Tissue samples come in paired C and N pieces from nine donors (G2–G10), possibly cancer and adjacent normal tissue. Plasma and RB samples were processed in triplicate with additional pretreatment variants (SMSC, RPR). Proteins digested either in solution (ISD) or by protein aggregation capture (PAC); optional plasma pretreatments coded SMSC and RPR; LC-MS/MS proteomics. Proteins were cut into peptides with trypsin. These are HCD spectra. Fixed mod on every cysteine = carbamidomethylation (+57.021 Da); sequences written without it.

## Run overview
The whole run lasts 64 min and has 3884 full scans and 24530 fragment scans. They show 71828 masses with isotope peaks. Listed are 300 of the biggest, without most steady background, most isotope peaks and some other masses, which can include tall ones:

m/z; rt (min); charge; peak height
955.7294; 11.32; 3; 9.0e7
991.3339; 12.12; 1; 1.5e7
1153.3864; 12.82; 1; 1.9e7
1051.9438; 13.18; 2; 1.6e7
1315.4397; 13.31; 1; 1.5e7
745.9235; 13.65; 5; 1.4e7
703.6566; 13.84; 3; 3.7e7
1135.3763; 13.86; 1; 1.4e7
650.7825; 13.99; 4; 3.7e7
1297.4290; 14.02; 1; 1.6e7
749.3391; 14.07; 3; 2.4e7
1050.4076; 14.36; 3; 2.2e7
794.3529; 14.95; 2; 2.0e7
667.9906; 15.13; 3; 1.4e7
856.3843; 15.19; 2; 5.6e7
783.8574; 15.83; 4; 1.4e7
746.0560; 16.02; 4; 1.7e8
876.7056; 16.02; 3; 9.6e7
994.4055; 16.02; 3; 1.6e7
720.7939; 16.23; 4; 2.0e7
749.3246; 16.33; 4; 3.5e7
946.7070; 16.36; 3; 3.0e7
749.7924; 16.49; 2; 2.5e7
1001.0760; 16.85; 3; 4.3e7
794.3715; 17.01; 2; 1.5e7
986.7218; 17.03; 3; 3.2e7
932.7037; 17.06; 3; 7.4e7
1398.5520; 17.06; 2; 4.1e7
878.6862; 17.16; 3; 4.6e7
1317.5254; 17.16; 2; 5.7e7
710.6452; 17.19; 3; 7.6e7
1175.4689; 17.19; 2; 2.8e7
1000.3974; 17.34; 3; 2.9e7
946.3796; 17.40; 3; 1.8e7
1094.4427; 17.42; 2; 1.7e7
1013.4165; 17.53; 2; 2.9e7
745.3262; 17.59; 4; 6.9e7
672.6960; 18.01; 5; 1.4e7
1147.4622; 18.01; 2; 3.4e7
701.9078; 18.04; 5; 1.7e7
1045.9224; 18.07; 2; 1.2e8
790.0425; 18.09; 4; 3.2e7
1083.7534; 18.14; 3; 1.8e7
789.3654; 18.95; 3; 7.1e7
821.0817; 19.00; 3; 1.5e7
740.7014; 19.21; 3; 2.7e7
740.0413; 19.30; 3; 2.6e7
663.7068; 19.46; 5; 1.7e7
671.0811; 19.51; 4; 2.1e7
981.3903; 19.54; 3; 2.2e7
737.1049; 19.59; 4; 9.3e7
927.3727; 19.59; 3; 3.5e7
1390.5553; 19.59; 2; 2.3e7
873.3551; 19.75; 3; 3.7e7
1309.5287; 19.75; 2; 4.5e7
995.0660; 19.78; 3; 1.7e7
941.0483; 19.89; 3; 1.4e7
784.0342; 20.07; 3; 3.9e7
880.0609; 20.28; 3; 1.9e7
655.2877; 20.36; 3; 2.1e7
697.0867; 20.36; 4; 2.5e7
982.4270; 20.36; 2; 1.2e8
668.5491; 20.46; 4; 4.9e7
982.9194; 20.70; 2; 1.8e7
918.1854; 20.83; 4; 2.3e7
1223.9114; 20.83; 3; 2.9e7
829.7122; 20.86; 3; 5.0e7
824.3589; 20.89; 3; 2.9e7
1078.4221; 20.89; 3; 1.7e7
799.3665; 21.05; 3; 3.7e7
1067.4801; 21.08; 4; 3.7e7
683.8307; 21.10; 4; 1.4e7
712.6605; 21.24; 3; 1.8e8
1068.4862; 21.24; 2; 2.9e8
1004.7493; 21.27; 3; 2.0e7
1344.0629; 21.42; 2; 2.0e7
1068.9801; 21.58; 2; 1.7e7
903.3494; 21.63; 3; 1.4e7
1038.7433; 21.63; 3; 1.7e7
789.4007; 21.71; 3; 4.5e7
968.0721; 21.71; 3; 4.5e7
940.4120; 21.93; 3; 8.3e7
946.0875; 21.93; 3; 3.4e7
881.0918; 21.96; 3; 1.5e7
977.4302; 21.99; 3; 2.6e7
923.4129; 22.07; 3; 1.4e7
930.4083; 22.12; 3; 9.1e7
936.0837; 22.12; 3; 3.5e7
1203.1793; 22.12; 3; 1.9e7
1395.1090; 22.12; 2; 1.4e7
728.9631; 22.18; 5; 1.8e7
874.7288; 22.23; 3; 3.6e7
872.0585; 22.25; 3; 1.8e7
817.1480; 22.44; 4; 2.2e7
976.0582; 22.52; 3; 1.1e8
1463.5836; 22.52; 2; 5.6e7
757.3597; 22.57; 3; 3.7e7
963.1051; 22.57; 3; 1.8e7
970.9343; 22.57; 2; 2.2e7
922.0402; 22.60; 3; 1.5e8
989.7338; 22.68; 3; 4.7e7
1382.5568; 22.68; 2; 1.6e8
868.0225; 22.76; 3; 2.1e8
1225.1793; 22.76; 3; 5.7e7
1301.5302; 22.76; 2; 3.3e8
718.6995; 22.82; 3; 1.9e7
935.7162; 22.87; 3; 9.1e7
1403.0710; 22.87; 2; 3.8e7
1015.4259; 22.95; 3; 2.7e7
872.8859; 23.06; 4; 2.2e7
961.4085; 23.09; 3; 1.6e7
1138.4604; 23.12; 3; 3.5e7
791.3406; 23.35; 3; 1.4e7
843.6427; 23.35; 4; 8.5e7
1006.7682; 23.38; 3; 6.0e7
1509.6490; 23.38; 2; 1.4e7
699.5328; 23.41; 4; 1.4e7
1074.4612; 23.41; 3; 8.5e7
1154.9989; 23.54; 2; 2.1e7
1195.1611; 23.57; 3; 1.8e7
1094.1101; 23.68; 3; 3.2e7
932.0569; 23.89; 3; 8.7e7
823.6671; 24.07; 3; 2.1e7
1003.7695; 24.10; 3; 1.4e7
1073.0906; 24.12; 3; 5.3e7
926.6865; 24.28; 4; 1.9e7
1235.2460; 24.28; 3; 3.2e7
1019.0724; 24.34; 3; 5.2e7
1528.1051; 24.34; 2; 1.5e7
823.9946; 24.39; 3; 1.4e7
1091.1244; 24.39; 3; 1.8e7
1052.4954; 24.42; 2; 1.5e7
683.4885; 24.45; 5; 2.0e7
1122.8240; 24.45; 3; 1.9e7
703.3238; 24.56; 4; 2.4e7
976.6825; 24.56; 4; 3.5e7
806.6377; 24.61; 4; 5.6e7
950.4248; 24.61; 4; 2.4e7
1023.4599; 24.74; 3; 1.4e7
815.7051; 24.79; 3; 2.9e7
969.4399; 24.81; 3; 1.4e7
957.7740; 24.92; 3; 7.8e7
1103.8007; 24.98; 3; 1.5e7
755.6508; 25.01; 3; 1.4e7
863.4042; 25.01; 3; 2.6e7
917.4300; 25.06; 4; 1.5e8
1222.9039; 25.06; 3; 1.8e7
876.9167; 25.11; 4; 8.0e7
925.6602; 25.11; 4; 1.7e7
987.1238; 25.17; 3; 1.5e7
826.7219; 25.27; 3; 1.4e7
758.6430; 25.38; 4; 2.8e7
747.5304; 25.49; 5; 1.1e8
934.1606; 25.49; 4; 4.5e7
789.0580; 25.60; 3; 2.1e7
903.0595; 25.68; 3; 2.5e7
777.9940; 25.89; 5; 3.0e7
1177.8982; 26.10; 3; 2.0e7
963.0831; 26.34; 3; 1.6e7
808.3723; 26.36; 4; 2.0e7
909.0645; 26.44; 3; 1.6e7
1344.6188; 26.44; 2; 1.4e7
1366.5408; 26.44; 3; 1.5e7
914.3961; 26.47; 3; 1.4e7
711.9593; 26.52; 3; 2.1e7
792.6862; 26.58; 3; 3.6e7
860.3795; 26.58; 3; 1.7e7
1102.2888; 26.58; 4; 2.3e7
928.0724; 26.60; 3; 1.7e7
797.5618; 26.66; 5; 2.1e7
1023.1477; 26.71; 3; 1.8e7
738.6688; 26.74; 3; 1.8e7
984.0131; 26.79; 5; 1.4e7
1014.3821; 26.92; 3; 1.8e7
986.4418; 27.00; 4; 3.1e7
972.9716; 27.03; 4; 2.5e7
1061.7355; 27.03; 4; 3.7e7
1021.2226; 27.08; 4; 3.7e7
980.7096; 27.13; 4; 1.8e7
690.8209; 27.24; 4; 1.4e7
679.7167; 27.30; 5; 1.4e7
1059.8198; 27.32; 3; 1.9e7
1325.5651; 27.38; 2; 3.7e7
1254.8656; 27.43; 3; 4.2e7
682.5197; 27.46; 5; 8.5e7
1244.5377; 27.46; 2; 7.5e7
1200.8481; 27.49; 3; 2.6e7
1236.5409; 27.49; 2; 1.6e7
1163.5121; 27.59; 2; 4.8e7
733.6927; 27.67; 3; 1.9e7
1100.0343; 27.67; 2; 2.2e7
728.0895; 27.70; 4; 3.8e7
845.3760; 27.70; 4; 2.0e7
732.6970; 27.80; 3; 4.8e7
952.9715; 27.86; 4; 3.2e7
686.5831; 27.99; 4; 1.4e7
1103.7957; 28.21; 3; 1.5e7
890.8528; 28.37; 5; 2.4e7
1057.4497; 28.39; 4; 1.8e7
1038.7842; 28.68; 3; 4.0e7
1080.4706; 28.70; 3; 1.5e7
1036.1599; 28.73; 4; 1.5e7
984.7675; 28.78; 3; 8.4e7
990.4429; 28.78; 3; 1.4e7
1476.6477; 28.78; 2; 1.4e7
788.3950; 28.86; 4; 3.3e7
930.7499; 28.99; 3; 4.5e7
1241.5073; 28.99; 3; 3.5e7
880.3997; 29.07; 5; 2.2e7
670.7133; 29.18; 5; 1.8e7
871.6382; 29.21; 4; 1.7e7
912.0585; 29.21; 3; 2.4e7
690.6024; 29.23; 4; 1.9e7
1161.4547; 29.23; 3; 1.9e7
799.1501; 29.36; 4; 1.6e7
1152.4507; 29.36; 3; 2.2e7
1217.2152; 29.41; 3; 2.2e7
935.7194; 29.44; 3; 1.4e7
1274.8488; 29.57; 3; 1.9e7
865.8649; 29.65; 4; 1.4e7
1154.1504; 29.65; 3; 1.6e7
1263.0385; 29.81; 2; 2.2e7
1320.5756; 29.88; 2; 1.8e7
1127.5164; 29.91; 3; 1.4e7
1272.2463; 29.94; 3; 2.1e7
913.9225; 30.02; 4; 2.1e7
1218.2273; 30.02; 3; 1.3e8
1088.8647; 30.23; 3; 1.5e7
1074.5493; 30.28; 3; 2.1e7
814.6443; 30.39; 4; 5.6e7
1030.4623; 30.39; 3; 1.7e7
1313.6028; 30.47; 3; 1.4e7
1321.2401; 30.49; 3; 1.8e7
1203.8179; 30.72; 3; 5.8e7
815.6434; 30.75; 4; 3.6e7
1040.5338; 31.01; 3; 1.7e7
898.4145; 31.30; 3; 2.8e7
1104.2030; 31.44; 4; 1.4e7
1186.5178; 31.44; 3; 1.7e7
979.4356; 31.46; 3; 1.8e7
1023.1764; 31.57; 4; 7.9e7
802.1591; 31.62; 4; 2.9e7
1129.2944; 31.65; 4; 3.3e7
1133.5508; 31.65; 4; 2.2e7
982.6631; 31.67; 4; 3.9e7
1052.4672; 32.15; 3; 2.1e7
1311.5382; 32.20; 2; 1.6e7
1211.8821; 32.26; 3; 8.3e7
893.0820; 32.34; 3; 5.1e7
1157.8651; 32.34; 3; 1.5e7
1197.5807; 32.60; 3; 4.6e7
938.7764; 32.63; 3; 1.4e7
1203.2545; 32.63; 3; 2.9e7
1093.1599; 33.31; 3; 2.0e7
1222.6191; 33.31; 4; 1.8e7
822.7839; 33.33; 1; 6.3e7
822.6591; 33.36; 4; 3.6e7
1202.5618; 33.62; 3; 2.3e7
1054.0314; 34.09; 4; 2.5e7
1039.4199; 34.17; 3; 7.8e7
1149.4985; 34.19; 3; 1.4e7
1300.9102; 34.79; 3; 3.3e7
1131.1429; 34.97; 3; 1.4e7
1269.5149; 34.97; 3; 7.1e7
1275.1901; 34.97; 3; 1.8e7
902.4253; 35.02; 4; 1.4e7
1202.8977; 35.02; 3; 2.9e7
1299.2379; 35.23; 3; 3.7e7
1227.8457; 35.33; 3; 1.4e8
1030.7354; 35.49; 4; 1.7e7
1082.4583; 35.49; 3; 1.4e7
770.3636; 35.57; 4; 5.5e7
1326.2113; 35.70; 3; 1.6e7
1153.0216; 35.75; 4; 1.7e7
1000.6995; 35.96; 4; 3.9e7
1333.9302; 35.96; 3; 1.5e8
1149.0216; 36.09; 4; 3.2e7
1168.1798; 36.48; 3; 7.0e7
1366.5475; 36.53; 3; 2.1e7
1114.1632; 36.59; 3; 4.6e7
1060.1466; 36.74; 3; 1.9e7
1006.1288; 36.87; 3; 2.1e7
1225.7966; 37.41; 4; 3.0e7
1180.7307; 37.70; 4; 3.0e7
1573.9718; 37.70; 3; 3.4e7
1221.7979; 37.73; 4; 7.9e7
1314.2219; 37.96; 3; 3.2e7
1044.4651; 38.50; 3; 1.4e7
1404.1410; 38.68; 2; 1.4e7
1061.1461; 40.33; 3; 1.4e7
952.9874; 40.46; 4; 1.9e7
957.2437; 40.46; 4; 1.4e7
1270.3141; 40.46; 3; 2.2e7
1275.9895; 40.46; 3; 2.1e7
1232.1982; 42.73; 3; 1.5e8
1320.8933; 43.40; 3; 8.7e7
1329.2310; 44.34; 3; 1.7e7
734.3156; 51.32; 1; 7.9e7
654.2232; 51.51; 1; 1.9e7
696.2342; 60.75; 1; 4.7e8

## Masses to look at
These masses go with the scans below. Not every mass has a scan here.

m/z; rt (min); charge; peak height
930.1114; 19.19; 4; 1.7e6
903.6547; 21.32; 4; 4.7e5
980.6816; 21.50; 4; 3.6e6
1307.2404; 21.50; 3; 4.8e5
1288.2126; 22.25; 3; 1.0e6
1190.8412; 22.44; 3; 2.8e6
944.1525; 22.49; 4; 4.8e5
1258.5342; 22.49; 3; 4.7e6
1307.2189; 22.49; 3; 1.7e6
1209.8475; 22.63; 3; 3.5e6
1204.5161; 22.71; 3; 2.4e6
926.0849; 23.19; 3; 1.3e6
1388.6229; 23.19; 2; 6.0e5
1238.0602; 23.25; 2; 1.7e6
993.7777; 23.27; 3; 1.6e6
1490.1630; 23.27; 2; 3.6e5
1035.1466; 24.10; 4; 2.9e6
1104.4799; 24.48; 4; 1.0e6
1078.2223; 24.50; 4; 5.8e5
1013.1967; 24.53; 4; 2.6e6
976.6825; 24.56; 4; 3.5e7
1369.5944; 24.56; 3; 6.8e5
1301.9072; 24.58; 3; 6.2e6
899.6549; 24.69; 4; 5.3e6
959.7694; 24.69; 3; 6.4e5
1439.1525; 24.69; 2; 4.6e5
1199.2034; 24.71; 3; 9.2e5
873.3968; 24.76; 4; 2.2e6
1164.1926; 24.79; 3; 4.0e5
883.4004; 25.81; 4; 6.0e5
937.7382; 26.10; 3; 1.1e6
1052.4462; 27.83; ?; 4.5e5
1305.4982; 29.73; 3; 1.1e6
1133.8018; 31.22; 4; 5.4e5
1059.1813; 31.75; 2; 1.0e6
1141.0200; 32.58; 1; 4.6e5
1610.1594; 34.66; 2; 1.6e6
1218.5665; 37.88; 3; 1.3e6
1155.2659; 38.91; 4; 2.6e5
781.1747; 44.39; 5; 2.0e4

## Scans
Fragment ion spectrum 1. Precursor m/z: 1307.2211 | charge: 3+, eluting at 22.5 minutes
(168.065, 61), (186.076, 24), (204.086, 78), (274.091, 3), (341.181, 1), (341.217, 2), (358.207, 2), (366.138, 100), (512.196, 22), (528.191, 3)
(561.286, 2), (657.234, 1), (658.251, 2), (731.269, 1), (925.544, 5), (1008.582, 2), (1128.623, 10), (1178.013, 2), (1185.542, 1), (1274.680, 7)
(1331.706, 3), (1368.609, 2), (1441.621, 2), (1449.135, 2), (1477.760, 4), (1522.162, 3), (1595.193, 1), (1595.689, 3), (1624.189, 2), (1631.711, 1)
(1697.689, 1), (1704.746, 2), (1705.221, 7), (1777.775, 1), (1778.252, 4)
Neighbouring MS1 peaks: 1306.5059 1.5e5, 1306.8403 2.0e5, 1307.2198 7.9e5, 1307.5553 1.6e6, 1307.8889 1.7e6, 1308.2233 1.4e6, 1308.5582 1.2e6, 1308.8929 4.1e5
Peak annotations: 358.21 is y3+ +PNK | 341.22 is b3+ +LLN | 341.18 is y3-NH3+ | 168.07 is HexNAc-2H2O | 186.08 is HexNAc-H2O | 204.09 is HexNAc | 366.14 is HexHexNAc | 512.20 is HexHexNAcFuc | 528.19 is Hex2HexNAc | 925.54 is Y0+ | 1128.62 is Y1+ | 1274.68 is Y1+Fuc+ | 1331.71 is Y2+ | 1477.76 is Y2+Fuc+
Proposed peptides:
#1 LLNINPNK, glycosylated (about 2994 Da of glycan, composition uncertain) (prob. 0.90)

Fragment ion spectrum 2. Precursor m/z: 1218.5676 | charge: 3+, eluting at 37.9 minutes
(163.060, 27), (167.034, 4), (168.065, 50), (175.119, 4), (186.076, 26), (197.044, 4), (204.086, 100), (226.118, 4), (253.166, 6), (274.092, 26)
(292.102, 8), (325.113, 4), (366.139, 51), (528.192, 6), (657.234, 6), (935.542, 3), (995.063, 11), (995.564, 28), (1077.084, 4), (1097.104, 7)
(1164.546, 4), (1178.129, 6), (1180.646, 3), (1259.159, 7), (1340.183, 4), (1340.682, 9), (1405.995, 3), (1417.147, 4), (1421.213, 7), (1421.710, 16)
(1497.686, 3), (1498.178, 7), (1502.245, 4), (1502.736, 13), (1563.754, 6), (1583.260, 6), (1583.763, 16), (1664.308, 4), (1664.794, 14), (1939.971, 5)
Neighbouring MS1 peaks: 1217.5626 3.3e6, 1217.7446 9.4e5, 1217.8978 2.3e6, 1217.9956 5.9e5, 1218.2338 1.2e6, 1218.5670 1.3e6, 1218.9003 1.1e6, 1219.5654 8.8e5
Peak annotations: nothing assigned
Proposed peptides: no confident match

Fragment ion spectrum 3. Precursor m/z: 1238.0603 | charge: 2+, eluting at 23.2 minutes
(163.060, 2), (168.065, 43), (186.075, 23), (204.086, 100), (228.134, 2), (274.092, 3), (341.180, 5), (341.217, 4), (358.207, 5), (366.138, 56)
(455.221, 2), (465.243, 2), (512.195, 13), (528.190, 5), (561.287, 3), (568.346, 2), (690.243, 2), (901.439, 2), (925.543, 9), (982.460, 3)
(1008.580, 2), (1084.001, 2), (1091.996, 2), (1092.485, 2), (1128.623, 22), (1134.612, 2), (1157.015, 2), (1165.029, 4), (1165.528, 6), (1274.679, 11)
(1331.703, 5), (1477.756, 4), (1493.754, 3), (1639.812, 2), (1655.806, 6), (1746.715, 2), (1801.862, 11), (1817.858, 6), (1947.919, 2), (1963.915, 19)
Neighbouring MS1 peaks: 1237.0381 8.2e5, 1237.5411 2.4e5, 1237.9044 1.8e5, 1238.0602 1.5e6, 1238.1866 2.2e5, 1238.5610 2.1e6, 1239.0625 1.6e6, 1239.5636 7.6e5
Peak annotations: 358.21 is y3+ +PNK | 341.22 is b3+ +LLN | 568.35 is b5+ +IN | 341.18 is y3-NH3+ | 455.22 is y4-NH3+ | 168.07 is HexNAc-2H2O | 186.08 is HexNAc-H2O | 204.09 is HexNAc | 366.14 is HexHexNAc | 512.20 is HexHexNAcFuc | 528.19 is Hex2HexNAc | 925.54 is Y0+ | 1128.62 is Y1+ | 1274.68 is Y1+Fuc+ | 1331.70 is Y2+ | 1477.76 is Y2+Fuc+ | 1493.75 is Y3+ | 1655.81 is Y4+ | 1817.86 is Y5+ | 228.13 is internal LN
Proposed peptides:
#1 LLNINPNK carrying about 1550 Da of N-glycan of unsettled composition (prob. 0.90)

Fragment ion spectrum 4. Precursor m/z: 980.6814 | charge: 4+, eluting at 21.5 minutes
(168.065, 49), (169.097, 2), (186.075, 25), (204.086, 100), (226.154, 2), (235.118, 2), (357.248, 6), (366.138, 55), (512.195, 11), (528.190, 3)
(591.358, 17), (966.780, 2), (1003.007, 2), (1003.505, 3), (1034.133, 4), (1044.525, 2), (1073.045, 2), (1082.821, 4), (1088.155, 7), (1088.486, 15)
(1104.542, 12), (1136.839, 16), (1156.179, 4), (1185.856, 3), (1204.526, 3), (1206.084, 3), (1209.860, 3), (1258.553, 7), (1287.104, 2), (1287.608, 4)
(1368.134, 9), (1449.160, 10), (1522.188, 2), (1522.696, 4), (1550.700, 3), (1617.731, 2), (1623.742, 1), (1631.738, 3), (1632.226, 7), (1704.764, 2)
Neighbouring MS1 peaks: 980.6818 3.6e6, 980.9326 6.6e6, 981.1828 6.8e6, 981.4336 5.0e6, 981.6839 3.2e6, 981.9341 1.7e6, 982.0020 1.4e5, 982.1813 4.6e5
Peak annotations: nothing assigned
Proposed peptides: no peptide assigned

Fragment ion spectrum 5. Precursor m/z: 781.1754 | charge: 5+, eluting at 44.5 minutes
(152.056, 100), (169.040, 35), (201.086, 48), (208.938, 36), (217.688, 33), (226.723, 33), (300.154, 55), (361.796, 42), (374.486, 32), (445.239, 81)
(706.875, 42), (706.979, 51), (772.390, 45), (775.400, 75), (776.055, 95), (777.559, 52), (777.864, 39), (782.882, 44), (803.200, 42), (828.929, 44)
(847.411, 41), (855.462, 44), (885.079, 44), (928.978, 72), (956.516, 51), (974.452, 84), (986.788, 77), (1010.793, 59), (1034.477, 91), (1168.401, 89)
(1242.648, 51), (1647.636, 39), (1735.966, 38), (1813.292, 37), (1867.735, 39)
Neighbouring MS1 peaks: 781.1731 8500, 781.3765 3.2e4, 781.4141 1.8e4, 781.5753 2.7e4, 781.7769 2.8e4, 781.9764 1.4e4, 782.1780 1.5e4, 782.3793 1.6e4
Peak annotations: 1242.65 is y9+ | 706.88 is y11++ +AV | 772.39 is y12++ +M | 828.93 is y13++ +I | 928.98 is y15++ +AE | 986.79 is y26+++ | 855.46 is b9-H2O+ | 777.56 is precursor-H2O^5
Proposed peptides:
#1 ISSIQATTAAGSGHPTSCCSAAEIMAVLFFHTMRYK (prob. 0.60)

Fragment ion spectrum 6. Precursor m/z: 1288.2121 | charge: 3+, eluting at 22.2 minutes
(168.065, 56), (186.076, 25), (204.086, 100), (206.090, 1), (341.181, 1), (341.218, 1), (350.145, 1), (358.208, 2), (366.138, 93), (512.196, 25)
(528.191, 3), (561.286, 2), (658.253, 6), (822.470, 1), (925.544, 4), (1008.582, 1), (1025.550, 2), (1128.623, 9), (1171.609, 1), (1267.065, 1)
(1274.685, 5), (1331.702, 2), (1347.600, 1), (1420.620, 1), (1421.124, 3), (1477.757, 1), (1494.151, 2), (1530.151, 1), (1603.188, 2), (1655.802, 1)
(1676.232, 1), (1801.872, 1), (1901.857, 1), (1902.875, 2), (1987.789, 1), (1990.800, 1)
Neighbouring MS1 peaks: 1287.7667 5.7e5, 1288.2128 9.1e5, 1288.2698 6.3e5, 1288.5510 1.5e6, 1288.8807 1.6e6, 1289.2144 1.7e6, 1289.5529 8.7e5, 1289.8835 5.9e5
Peak annotations: 358.21 is y3+ +PNK | 341.22 is b3+ +LLN | 341.18 is y3-NH3+ | 168.07 is HexNAc-2H2O | 186.08 is HexNAc-H2O | 204.09 is HexNAc | 366.14 is HexHexNAc | 512.20 is HexHexNAcFuc | 528.19 is Hex2HexNAc | 925.54 is Y0+ | 1128.62 is Y1+ | 1274.69 is Y1+Fuc+ | 1331.70 is Y2+ | 1477.76 is Y2+Fuc+ | 1655.80 is Y4+
Proposed peptides:
#1 LLNINPNK with an N-glycan of about 2936 Da, composition not settled, taking the precursor as the M+1 isotope peak (prob. 0.90)

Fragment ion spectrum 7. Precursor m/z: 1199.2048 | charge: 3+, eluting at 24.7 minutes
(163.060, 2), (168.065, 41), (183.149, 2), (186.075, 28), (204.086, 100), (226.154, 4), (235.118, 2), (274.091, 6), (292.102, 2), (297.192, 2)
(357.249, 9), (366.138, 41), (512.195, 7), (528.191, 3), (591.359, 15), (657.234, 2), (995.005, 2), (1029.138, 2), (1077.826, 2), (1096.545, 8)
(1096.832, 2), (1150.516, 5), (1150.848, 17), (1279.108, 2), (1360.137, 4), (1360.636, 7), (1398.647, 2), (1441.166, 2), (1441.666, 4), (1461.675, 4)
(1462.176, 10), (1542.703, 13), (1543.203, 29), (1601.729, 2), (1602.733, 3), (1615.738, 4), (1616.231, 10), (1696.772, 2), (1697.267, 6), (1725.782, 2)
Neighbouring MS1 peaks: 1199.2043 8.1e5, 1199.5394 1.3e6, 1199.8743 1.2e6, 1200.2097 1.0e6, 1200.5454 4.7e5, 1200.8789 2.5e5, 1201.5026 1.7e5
Peak annotations: nothing assigned
Proposed peptides: unassigned

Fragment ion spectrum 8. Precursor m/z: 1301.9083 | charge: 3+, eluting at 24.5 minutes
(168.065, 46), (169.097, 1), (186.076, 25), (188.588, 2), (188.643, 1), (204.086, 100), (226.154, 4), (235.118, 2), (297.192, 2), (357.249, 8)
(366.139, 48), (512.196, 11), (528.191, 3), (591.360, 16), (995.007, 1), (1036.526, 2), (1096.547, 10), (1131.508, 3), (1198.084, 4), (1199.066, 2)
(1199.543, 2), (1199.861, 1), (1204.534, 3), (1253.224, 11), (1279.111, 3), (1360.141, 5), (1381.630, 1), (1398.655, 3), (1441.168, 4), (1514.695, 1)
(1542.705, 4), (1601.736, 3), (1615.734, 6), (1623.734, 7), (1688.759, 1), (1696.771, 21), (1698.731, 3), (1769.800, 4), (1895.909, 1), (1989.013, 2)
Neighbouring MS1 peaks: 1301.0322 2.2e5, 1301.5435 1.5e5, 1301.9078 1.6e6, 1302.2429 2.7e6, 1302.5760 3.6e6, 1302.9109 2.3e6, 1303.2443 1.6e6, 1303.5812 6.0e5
Peak annotations: 357.25 is y3+ +PIK | 591.36 is y5+ +PH | 169.10 is b2+ +AP | 297.19 is b3+ +K | 1398.66 is b13+ | 1381.63 is b13-NH3+ | 1615.73 is b15-NH3+ | 168.07 is HexNAc-2H2O | 186.08 is HexNAc-H2O | 204.09 is HexNAc | 366.14 is HexHexNAc | 512.20 is HexHexNAcFuc | 528.19 is Hex2HexNAc | 995.01 is Y0++ | 1096.55 is Y1++ | 1198.08 is Y2++ | 1279.11 is Y3++ | 1360.14 is Y4++ | 1441.17 is Y5++ | 1989.01 is Y0+ | 226.15 is internal PK | 235.12 is internal PH
Proposed peptides:
#1 APKPVEMVENSTDPHPIK plus an N-glycan near 1915 Da; its composition is open (prob. 0.90)

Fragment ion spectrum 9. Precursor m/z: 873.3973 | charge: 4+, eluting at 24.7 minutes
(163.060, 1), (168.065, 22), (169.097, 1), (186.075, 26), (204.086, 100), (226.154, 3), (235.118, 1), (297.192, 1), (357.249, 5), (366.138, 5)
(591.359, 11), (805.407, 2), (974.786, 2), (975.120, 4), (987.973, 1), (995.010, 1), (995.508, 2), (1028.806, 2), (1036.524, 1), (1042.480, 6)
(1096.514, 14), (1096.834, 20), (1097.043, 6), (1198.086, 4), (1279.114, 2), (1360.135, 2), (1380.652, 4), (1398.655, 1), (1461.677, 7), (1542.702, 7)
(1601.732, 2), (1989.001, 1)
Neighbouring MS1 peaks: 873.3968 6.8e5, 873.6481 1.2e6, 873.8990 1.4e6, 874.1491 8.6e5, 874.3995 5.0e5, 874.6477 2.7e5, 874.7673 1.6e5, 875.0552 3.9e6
Peak annotations: 357.25 is y3+ +PIK | 591.36 is y5+ +PH | 169.10 is b2+ +AP | 297.19 is b3+ +K | 1398.66 is b13+ | 1380.65 is b13-H2O+ | 168.07 is HexNAc-2H2O | 186.08 is HexNAc-H2O | 204.09 is HexNAc | 366.14 is HexHexNAc | 995.01 is Y0++ | 1198.09 is Y2++ | 1279.11 is Y3++ | 1360.14 is Y4++ | 1989.00 is Y0+ | 226.15 is internal PK | 235.12 is internal PH | 995.51 is Y0++ isotope
Proposed peptides:
#1 APKPVEMVEN(+1501.56)STDPHPIK (prob. 0.90)

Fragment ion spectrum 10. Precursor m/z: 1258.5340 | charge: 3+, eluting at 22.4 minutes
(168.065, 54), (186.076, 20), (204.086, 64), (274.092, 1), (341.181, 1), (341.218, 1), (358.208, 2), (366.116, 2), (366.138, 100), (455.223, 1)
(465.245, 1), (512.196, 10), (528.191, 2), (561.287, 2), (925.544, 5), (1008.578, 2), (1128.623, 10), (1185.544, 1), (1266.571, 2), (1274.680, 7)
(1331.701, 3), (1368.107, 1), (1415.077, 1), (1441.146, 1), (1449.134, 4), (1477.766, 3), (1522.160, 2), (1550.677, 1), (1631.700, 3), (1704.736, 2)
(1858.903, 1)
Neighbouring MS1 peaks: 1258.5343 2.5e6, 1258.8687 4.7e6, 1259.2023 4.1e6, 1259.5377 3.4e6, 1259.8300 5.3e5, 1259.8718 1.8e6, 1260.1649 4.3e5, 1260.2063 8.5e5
Peak annotations: 358.21 is y3+ +PNK | 341.22 is b3+ +LLN | 341.18 is y3-NH3+ | 455.22 is y4-NH3+ | 168.07 is HexNAc-2H2O | 186.08 is HexNAc-H2O | 204.09 is HexNAc | 366.14 is HexHexNAc | 512.20 is HexHexNAcFuc | 528.19 is Hex2HexNAc | 925.54 is Y0+ | 1128.62 is Y1+ | 1274.68 is Y1+Fuc+ | 1331.70 is Y2+ | 1477.77 is Y2+Fuc+
Proposed peptides:
#1 LLNINPNK plus an N-glycan near 2848 Da; its composition is open (prob. 0.90)

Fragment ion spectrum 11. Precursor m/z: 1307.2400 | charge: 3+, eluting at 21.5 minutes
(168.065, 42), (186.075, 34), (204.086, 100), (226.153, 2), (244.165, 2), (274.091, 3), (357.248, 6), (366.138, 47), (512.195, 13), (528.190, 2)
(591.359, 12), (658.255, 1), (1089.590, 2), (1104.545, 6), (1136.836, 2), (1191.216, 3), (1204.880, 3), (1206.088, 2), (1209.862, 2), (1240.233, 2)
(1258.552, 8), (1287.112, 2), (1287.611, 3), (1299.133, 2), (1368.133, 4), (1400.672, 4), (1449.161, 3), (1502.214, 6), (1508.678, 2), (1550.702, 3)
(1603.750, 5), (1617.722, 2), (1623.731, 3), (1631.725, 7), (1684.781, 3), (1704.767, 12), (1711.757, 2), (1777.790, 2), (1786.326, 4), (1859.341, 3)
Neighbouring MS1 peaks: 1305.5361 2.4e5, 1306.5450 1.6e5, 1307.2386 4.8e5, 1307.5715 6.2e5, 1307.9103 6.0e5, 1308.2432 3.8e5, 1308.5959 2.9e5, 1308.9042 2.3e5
Peak annotations: nothing assigned
Proposed peptides: no confident match

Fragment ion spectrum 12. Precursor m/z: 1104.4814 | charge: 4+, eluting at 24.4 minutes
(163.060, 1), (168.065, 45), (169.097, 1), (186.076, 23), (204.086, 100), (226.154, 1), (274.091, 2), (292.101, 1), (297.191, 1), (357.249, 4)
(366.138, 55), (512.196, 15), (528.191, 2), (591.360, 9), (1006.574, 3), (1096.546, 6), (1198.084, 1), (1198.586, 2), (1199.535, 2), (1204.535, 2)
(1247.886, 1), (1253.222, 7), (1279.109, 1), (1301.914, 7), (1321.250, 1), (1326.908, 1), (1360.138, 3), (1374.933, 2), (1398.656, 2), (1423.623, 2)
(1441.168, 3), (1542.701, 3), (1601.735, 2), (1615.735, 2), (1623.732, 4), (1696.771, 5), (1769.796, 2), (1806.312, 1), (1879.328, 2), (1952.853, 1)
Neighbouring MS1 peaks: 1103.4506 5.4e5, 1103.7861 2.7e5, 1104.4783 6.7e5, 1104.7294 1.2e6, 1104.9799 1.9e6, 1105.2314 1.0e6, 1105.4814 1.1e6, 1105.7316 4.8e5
Peak annotations: 357.25 is y3+ +PIK | 591.36 is y5+ +PH | 169.10 is b2+ +AP | 297.19 is b3+ +K | 1398.66 is b13+ | 1615.74 is b15-NH3+ | 168.07 is HexNAc-2H2O | 186.08 is HexNAc-H2O | 204.09 is HexNAc | 274.09 is NeuAc-H2O | 292.10 is NeuAc | 366.14 is HexHexNAc | 512.20 is HexHexNAcFuc | 528.19 is Hex2HexNAc | 1096.55 is Y1++ | 1198.08 is Y2++ | 1279.11 is Y3++ | 1360.14 is Y4++ | 1441.17 is Y5++ | 226.15 is internal PK | 1198.59 is Y2++ isotope
Proposed peptides:
#1 APKPVEMVEN(+2424.87)STDPHPIK with an M+1 precursor (prob. 0.90)

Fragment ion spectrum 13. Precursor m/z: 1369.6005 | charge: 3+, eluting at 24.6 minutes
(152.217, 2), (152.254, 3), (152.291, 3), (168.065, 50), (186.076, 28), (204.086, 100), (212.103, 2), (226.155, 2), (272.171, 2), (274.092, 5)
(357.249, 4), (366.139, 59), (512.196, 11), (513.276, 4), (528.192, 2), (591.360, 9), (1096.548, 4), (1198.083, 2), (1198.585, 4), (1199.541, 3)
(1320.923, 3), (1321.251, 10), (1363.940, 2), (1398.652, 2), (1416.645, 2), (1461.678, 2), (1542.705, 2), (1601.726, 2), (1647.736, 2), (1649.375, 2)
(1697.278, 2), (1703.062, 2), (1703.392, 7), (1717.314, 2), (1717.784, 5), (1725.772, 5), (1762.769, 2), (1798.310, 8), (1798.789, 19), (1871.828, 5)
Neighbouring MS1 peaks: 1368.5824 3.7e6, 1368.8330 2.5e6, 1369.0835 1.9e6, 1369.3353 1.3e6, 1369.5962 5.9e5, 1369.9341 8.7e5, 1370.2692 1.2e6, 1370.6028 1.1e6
Peak annotations: nothing assigned
Proposed peptides: not identified

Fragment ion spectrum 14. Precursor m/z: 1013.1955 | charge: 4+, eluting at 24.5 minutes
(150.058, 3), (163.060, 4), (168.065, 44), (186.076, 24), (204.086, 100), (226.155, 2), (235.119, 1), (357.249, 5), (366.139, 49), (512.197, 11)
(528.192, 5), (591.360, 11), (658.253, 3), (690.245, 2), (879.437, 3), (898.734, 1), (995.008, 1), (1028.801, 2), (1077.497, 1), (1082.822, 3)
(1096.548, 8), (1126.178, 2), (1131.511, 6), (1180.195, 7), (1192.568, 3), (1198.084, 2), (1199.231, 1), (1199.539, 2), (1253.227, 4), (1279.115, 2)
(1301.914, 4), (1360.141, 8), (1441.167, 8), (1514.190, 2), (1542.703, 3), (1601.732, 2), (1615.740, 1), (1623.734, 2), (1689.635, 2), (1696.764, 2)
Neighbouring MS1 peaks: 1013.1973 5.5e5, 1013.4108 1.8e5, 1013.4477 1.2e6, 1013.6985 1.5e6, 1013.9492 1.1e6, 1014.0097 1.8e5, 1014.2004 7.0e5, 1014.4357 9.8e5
Peak annotations: nothing assigned
Proposed peptides: not identified

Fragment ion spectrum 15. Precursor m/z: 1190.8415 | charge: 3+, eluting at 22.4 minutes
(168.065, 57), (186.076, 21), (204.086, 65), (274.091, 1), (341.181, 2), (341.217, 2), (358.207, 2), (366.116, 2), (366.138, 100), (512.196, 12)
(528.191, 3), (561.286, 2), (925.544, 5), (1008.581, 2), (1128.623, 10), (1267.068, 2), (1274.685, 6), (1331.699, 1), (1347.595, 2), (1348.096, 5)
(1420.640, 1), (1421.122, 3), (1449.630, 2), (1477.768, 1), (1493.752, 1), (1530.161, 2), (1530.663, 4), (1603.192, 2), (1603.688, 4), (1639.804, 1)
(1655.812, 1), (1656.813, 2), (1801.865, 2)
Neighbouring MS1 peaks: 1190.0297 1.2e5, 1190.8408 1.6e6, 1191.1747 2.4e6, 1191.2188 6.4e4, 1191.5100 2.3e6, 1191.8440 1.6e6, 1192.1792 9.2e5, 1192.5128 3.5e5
Peak annotations: 358.21 is y3+ +PNK | 341.22 is b3+ +LLN | 341.18 is y3-NH3+ | 168.07 is HexNAc-2H2O | 186.08 is HexNAc-H2O | 204.09 is HexNAc | 366.14 is HexHexNAc | 512.20 is HexHexNAcFuc | 528.19 is Hex2HexNAc | 925.54 is Y0+ | 1128.62 is Y1+ | 1274.69 is Y1+Fuc+ | 1331.70 is Y2+ | 1477.77 is Y2+Fuc+ | 1493.75 is Y3+ | 1655.81 is Y4+ | 1656.81 is Y4+ isotope
Proposed peptides:
#1 LLNINPNK carrying about 2645 Da of N-glycan of unsettled composition (prob. 0.90)

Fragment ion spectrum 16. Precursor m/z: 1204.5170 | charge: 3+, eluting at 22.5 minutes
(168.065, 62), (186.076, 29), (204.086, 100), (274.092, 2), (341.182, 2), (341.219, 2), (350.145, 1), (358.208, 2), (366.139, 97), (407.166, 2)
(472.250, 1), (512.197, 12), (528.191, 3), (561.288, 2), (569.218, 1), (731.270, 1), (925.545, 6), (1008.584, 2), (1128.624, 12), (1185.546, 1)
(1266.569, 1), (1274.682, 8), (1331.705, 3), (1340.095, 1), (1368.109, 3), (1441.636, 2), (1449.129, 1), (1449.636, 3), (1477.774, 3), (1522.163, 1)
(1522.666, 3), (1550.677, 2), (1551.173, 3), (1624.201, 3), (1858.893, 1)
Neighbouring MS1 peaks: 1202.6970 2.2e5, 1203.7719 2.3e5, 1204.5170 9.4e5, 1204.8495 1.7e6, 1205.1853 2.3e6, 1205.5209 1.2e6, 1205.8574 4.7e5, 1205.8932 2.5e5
Peak annotations: 358.21 is y3+ +PNK | 472.25 is y4+ +N | 341.22 is b3+ +LLN | 341.18 is y3-NH3+ | 168.07 is HexNAc-2H2O | 186.08 is HexNAc-H2O | 204.09 is HexNAc | 366.14 is HexHexNAc | 512.20 is HexHexNAcFuc | 528.19 is Hex2HexNAc | 925.55 is Y0+ | 1128.62 is Y1+ | 1274.68 is Y1+Fuc+ | 1331.71 is Y2+ | 1477.77 is Y2+Fuc+
Proposed peptides:
#1 LLNINPNK plus an N-glycan near 2686 Da; its composition is open (prob. 0.90)

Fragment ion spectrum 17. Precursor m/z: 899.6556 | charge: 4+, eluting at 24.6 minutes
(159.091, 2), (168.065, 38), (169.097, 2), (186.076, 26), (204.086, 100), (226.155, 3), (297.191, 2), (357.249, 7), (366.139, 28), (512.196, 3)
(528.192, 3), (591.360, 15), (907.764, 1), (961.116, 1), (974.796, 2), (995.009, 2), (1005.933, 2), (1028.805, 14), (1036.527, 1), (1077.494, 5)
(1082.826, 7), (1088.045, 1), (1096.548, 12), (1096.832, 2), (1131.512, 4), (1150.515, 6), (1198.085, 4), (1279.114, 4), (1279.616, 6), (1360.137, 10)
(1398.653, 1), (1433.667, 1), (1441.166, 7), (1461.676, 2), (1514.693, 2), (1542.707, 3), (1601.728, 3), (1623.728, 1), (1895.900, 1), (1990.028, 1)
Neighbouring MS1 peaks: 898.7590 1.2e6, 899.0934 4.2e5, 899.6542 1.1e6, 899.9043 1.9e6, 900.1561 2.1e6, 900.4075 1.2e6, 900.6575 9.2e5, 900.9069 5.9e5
Peak annotations: 357.25 is y3+ +PIK | 591.36 is y5+ +PH | 169.10 is b2+ +AP | 297.19 is b3+ +K | 1398.65 is b13+ | 168.07 is HexNAc-2H2O | 186.08 is HexNAc-H2O | 204.09 is HexNAc | 366.14 is HexHexNAc | 512.20 is HexHexNAcFuc | 528.19 is Hex2HexNAc | 961.12 is Y5+++ | 995.01 is Y0++ | 1096.55 is Y1++ | 1198.09 is Y2++ | 1279.11 is Y3++ | 1360.14 is Y4++ | 1441.17 is Y5++ | 226.16 is internal PK | 1279.62 is Y3++ isotope
Proposed peptides:
#1 APKPVEMVEN(+1606.59)STDPHPIK (prob. 0.90)

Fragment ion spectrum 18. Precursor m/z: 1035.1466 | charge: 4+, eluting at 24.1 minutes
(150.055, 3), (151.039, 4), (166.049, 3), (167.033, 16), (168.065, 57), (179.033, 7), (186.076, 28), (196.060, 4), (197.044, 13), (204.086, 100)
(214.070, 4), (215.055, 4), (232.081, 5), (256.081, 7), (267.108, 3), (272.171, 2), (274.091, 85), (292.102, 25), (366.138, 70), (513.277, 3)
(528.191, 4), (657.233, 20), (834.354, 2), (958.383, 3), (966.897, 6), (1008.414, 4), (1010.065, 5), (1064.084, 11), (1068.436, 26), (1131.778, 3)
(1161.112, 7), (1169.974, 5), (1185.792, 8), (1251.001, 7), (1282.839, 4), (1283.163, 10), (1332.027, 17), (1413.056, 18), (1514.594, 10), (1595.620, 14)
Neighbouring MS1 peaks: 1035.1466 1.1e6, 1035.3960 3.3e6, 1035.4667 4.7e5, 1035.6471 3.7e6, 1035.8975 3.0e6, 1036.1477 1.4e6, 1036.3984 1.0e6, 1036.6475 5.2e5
Peak annotations: nothing assigned
Proposed peptides: unidentified

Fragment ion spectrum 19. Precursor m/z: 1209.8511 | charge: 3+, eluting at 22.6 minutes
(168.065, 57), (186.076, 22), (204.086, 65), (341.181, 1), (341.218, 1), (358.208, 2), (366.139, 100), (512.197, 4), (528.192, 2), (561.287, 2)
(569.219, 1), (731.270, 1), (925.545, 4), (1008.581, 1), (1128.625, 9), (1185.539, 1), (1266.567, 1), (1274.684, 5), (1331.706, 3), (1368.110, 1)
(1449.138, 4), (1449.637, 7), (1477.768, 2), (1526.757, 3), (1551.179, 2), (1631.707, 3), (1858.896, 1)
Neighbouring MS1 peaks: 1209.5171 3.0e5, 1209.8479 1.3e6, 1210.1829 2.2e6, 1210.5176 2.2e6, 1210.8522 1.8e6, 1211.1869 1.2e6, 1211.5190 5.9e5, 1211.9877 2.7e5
Peak annotations: 358.21 is y3+ +PNK | 341.22 is b3+ +LLN | 341.18 is y3-NH3+ | 168.07 is HexNAc-2H2O | 186.08 is HexNAc-H2O | 204.09 is HexNAc | 366.14 is HexHexNAc | 512.20 is HexHexNAcFuc | 528.19 is Hex2HexNAc | 925.55 is Y0+ | 1128.63 is Y1+ | 1274.68 is Y1+Fuc+ | 1331.71 is Y2+ | 1477.77 is Y2+Fuc+
Proposed peptides:
#1 LLNINPN(+2701.98)K (prob. 0.90)

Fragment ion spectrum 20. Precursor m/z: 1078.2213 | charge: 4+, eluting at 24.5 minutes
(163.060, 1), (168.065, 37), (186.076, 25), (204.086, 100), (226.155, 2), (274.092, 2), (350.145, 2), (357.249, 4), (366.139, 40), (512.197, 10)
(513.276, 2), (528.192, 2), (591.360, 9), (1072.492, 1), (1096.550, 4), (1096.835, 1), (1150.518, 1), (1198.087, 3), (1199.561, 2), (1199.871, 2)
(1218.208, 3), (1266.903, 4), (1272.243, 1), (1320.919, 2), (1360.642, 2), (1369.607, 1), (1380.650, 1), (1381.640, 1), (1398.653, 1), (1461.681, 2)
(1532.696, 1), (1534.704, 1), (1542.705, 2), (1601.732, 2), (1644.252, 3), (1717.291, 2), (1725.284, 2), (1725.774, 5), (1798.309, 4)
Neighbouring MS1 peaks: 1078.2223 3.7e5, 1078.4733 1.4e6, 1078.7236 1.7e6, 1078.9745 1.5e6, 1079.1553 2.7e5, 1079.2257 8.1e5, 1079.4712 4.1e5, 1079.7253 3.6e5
Peak annotations: nothing assigned
Proposed peptides: no confident match

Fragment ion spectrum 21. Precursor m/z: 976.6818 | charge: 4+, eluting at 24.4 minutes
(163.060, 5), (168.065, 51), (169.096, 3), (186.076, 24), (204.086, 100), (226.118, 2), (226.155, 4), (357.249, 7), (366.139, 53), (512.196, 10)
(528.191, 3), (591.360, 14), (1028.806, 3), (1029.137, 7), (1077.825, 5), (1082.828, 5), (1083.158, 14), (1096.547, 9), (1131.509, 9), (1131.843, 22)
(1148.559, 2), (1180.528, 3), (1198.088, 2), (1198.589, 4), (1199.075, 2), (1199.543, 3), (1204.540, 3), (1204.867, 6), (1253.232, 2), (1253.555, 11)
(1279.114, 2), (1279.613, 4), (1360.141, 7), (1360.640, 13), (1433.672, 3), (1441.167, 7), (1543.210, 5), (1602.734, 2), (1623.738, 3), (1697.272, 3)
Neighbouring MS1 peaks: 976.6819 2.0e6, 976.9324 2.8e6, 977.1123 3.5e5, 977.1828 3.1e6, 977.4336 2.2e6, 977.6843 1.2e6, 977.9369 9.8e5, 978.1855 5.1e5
Peak annotations: nothing assigned
Proposed peptides: not identified

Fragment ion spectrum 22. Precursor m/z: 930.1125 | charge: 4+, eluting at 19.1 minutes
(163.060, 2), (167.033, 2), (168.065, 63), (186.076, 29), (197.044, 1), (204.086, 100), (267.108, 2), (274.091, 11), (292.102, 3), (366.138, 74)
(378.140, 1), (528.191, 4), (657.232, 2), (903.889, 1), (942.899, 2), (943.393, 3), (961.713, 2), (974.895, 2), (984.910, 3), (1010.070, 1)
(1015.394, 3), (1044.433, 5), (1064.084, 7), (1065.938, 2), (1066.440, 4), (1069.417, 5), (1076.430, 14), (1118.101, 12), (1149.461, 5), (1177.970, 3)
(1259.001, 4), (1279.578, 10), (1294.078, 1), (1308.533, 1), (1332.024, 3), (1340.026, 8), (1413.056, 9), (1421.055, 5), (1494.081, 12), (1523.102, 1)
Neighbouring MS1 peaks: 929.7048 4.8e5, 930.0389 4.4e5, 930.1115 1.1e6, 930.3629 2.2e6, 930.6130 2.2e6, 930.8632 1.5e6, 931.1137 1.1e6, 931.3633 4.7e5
Peak annotations: nothing assigned
Proposed peptides: none found

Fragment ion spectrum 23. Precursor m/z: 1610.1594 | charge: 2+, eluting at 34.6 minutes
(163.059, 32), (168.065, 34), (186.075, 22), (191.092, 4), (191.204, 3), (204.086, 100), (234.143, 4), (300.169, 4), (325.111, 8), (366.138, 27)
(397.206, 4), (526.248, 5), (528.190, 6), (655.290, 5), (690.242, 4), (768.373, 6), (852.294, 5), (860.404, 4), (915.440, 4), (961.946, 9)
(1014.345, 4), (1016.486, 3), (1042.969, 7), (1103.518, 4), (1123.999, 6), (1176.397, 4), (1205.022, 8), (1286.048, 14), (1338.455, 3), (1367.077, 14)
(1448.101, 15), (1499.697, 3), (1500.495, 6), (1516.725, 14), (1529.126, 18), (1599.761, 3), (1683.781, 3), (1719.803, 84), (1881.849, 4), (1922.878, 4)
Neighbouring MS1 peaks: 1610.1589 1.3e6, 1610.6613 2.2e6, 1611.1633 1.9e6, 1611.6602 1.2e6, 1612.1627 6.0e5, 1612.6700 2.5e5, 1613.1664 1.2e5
Peak annotations: 234.14 is y2+ +SK | 397.21 is y3+ +Y | 526.25 is y4+ +E | 655.29 is y5+ +E | 768.37 is y6+ +L | 915.44 is y7+ +F | 1016.49 is y8+ +T | 1103.52 is y9+ +S | 300.17 is b2+ +LW | 168.07 is HexNAc-2H2O | 186.08 is HexNAc-H2O | 204.09 is HexNAc | 366.14 is HexHexNAc | 528.19 is Hex2HexNAc | 860.40 is Y1++ | 961.95 is Y2++ | 1042.97 is Y3++ | 1124.00 is Y4++ | 1205.02 is Y5++ | 1516.73 is Y0+ | 1719.80 is Y1+ | 1922.88 is Y2+
Proposed peptides:
#1 LWNSTFLEEYSK, glycosylated (about 1703 Da of glycan, composition uncertain) (prob. 0.90)

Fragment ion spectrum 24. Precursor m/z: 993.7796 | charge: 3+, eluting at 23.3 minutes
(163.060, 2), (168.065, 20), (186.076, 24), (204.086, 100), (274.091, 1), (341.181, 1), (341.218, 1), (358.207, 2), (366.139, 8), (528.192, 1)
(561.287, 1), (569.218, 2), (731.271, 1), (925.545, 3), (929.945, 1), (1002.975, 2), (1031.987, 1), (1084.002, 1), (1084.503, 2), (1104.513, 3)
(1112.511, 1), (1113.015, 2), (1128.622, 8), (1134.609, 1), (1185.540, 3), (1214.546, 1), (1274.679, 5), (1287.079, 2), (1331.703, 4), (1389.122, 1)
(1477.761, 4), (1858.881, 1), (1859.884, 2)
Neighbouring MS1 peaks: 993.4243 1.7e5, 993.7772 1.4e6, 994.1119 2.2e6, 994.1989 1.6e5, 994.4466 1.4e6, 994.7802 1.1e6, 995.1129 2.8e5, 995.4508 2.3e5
Peak annotations: 358.21 is y3+ +PNK | 341.22 is b3+ +LLN | 341.18 is y3-NH3+ | 168.07 is HexNAc-2H2O | 186.08 is HexNAc-H2O | 204.09 is HexNAc | 366.14 is HexHexNAc | 528.19 is Hex2HexNAc | 925.55 is Y0+ | 1128.62 is Y1+ | 1274.68 is Y1+Fuc+ | 1331.70 is Y2+ | 1477.76 is Y2+Fuc+
Proposed peptides:
#1 LLNINPN(+2053.77)K (prob. 0.90)

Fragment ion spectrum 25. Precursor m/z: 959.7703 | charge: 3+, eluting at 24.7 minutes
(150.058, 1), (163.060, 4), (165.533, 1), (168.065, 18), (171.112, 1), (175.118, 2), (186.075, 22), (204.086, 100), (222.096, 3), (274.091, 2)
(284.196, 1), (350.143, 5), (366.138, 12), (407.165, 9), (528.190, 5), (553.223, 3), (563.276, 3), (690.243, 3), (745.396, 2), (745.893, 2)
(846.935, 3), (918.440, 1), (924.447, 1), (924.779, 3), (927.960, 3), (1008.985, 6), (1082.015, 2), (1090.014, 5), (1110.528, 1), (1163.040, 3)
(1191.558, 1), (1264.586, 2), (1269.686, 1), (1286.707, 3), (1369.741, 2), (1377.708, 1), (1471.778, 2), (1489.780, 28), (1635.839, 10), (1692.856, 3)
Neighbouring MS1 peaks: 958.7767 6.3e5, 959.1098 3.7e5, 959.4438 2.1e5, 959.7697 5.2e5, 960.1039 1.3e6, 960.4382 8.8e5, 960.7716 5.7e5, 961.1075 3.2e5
Peak annotations: 175.12 is y1+ +R | 563.28 is y5+ | 171.11 is b2+ +AV | 284.20 is b3+ +L | 168.07 is HexNAc-2H2O | 186.08 is HexNAc-H2O | 204.09 is HexNAc | 366.14 is HexHexNAc | 528.19 is Hex2HexNAc | 745.40 is Y1++ | 846.94 is Y2++ | 927.96 is Y3++ | 1008.99 is Y4++ | 1090.01 is Y5++ | 1286.71 is Y0+ | 1489.78 is Y1+ | 1635.84 is Y1+Fuc+ | 1692.86 is Y2+ | 745.89 is Y1++ isotope
Proposed peptides:
#1 AVLVNNITTGER, glycosylated (about 1591 Da of glycan, composition uncertain) (prob. 0.90)

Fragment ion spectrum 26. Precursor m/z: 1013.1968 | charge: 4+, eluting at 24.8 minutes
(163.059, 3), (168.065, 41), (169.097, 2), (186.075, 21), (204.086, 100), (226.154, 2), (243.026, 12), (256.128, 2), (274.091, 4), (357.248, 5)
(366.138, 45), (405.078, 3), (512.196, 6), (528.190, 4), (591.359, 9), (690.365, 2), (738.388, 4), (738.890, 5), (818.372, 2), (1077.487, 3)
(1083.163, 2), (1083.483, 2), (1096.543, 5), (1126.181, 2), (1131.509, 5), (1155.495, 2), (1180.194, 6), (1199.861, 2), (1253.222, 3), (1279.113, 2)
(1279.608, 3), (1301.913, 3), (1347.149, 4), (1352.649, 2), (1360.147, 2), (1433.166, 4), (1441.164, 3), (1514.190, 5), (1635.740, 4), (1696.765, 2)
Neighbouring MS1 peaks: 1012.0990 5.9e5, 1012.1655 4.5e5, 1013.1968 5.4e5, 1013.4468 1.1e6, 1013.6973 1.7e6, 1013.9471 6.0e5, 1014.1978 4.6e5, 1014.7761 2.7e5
Peak annotations: nothing assigned
Proposed peptides: unassigned

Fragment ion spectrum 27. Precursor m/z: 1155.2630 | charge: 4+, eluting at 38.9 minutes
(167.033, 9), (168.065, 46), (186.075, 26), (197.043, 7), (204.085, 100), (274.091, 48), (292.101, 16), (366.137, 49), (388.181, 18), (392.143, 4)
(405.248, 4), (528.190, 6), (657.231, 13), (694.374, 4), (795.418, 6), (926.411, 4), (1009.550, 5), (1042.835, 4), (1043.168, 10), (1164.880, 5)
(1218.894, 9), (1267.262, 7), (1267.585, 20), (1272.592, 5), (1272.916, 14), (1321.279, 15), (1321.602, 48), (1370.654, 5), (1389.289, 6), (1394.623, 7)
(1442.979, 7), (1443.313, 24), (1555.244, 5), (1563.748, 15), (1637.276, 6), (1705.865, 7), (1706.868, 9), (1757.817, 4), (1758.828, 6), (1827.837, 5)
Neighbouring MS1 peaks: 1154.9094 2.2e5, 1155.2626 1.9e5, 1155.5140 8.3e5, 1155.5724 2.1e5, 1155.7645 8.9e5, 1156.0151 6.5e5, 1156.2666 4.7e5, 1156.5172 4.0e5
Peak annotations: nothing assigned
Proposed peptides: not identified

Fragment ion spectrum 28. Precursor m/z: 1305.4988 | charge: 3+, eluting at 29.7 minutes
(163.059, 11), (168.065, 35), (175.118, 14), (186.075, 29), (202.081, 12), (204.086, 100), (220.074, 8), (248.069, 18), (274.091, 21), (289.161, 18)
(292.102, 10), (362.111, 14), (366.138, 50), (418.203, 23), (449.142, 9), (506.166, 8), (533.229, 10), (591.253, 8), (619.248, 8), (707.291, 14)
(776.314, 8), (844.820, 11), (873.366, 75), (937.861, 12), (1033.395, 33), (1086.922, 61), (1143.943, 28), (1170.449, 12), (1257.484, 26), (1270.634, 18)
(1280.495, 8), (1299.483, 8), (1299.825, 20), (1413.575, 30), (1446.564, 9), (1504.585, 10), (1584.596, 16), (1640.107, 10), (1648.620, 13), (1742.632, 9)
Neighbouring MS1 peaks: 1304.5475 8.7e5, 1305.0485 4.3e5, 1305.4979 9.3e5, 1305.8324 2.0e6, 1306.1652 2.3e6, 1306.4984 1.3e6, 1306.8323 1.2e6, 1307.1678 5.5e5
Peak annotations: 175.12 is y1+ +R | 289.16 is y2+ +N | 418.20 is y3+ +E | 533.23 is y4+ +D | 776.31 is y7+ +GGE | 873.37 is y8+ +P | 1033.40 is y9+ +C | 1170.45 is y10+ +H | 1257.48 is y11+ +S | 1413.58 is y13+ +GV | 707.29 is y13++ | 844.82 is y15++ +CD | 937.86 is y16++ +W | 1086.92 is y19++ +PSN | 1143.94 is y20++ +N | 1280.50 is y22++ +CI | 1446.56 is y26++ | 1648.62 is y29++ +ECD | 248.07 is b2+ +CS | 362.11 is b3+ +N | 449.14 is b4+ +S | 506.17 is b5+ +G | 619.25 is b6+ +I | 1742.63 is b16+ | 1640.11 is y29-NH3++ | 220.07 is a2+ | 591.25 is a6+ | 1299.48 is precursor-H2O+++ | 1299.83 is precursor-NH3+++ | 202.08 is internal SN
Proposed peptides:
#1 CSNSGIECDSSGTCINPSNWCDGVSHCPGGEDENR (prob. 0.99)

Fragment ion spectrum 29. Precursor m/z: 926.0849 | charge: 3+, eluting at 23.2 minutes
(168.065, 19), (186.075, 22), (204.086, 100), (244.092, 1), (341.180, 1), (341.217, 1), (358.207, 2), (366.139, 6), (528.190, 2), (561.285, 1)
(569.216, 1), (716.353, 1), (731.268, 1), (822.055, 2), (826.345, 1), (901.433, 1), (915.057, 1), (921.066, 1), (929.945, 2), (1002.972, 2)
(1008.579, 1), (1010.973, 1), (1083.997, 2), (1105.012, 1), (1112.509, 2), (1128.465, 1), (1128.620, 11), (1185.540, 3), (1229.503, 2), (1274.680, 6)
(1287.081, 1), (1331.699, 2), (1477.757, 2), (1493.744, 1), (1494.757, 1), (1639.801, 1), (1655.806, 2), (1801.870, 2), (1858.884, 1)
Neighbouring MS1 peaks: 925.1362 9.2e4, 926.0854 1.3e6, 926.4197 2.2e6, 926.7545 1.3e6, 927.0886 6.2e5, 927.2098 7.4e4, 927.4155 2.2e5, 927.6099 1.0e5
Peak annotations: 358.21 is y3+ +PNK | 341.22 is b3+ +LLN | 341.18 is y3-NH3+ | 168.07 is HexNAc-2H2O | 186.08 is HexNAc-H2O | 204.09 is HexNAc | 366.14 is HexHexNAc | 528.19 is Hex2HexNAc | 1128.62 is Y1+ | 1274.68 is Y1+Fuc+ | 1331.70 is Y2+ | 1477.76 is Y2+Fuc+ | 1493.74 is Y3+ | 1655.81 is Y4+ | 1494.76 is Y3+ isotope
Proposed peptides:
#1 LLNINPN(+1850.69)K (prob. 0.90)

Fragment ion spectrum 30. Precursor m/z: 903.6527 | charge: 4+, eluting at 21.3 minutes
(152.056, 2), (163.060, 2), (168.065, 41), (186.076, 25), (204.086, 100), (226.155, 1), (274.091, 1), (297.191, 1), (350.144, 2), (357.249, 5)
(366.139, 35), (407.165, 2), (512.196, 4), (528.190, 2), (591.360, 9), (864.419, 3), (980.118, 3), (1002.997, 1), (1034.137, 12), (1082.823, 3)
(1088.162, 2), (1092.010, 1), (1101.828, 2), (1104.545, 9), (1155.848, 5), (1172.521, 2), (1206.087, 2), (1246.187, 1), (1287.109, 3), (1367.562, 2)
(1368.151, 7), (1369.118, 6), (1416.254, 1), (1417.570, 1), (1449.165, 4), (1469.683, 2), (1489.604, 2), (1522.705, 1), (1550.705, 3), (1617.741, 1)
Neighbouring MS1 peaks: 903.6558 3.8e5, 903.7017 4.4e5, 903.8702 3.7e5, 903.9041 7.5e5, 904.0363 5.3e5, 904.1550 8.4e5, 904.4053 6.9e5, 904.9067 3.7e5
Peak annotations: nothing assigned
Proposed peptides: not identified

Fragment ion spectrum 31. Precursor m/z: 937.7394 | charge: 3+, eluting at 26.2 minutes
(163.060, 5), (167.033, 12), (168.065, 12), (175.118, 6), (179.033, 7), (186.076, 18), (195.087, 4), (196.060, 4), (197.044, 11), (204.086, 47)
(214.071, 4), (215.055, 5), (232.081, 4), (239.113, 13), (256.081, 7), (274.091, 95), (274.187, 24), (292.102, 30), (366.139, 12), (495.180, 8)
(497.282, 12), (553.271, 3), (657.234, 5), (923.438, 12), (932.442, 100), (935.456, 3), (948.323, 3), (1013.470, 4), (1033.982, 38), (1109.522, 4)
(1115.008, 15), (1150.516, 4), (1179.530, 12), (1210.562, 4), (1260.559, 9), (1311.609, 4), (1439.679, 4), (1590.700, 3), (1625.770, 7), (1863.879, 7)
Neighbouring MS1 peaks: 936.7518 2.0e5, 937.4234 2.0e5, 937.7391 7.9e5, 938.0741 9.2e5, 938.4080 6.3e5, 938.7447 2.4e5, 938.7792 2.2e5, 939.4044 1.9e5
Peak annotations: 175.12 is y1+ +R | 274.19 is y2+ +V | 935.46 is y9+ | 1109.52 is y11+ +SS | 1210.56 is y12+ +T | 1311.61 is y13+ +T | 1439.68 is y14+ +Q | 1625.77 is y16+ +SV | 239.11 is b2+ +HT | 553.27 is b5+ +SVQ | 1590.70 is b16+ | 168.07 is HexNAc-2H2O | 186.08 is HexNAc-H2O | 204.09 is HexNAc | 274.09 is NeuAc-H2O | 292.10 is NeuAc | 366.14 is HexHexNAc | 657.23 is HexHexNAcNeuAc | 932.44 is Y0++ | 1033.98 is Y1++ | 1863.88 is Y0+
Proposed peptides:
#1 HTSVQTTSSGSGPFTDVR, carrying O-linked sugar of composition HexNAc1Hex1NeuAc2 (+947.323 Da) at an undetermined site (prob. 0.90)

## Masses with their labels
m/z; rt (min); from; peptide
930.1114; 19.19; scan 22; no label
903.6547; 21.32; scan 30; no label
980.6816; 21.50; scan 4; no label
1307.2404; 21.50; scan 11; no label
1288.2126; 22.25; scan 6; LLNINPNK carrying about 2936 Da of N-glycan of unsettled composition, taking the precursor as the M+1 isotope peak
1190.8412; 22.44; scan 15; LLNINPNK plus an N-glycan near 2645 Da; its composition is open
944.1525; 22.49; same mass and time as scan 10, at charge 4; LLNINPNK, glycosylated (about 2848 Da of glycan, composition uncertain)
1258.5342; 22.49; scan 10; LLNINPNK, glycosylated (about 2848 Da of glycan, composition uncertain)
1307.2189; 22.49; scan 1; LLNINPNK carrying about 2994 Da of N-glycan of unsettled composition
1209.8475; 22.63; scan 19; LLNINPN(+2701.98)K
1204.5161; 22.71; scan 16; LLNINPNK with an N-glycan of about 2686 Da, composition not settled
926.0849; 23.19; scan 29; LLNINPN(+1850.69)K
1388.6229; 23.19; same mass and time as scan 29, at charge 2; LLNINPN(+1850.69)K
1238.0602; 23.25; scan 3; LLNINPNK, glycosylated (about 1550 Da of glycan, composition uncertain)
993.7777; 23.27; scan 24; LLNINPN(+2053.77)K
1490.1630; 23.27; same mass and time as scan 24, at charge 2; LLNINPN(+2053.77)K
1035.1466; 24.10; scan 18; no label
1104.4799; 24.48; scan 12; APKPVEMVEN(+2424.87)STDPHPIK with an M+1 precursor
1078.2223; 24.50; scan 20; no label
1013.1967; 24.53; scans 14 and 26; no label
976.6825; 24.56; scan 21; no label
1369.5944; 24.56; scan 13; no label
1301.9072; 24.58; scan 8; APKPVEMVENSTDPHPIK, glycosylated (about 1915 Da of glycan, composition uncertain)
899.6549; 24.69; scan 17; APKPVEMVEN(+1606.59)STDPHPIK
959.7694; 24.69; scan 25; AVLVNNITTGER, glycosylated (about 1591 Da of glycan, composition uncertain)
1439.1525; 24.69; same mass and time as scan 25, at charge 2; AVLVNNITTGER carrying about 1591 Da of N-glycan of unsettled composition
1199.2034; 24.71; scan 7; no label
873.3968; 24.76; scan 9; APKPVEMVEN(+1501.56)STDPHPIK
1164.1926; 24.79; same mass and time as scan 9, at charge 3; APKPVEMVEN(+1501.56)STDPHPIK
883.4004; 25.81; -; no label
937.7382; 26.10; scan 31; HTSVQTTSSGSGPFTDVR plus O-linked sugar of composition HexNAc1Hex1NeuAc2 (+947.323 Da), site not determined
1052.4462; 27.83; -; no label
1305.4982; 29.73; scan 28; CSNSGIECDSSGTCINPSNWCDGVSHCPGGEDENR
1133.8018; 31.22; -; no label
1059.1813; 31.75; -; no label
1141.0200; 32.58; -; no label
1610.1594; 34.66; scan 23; LWNSTFLEEYSK with an N-glycan of about 1703 Da, composition not settled
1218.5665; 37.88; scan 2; no label
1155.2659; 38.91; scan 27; no label
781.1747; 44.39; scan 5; ISSIQATTAAGSGHPTSCCSAAEIMAVLFFHTMRYK (uncertain)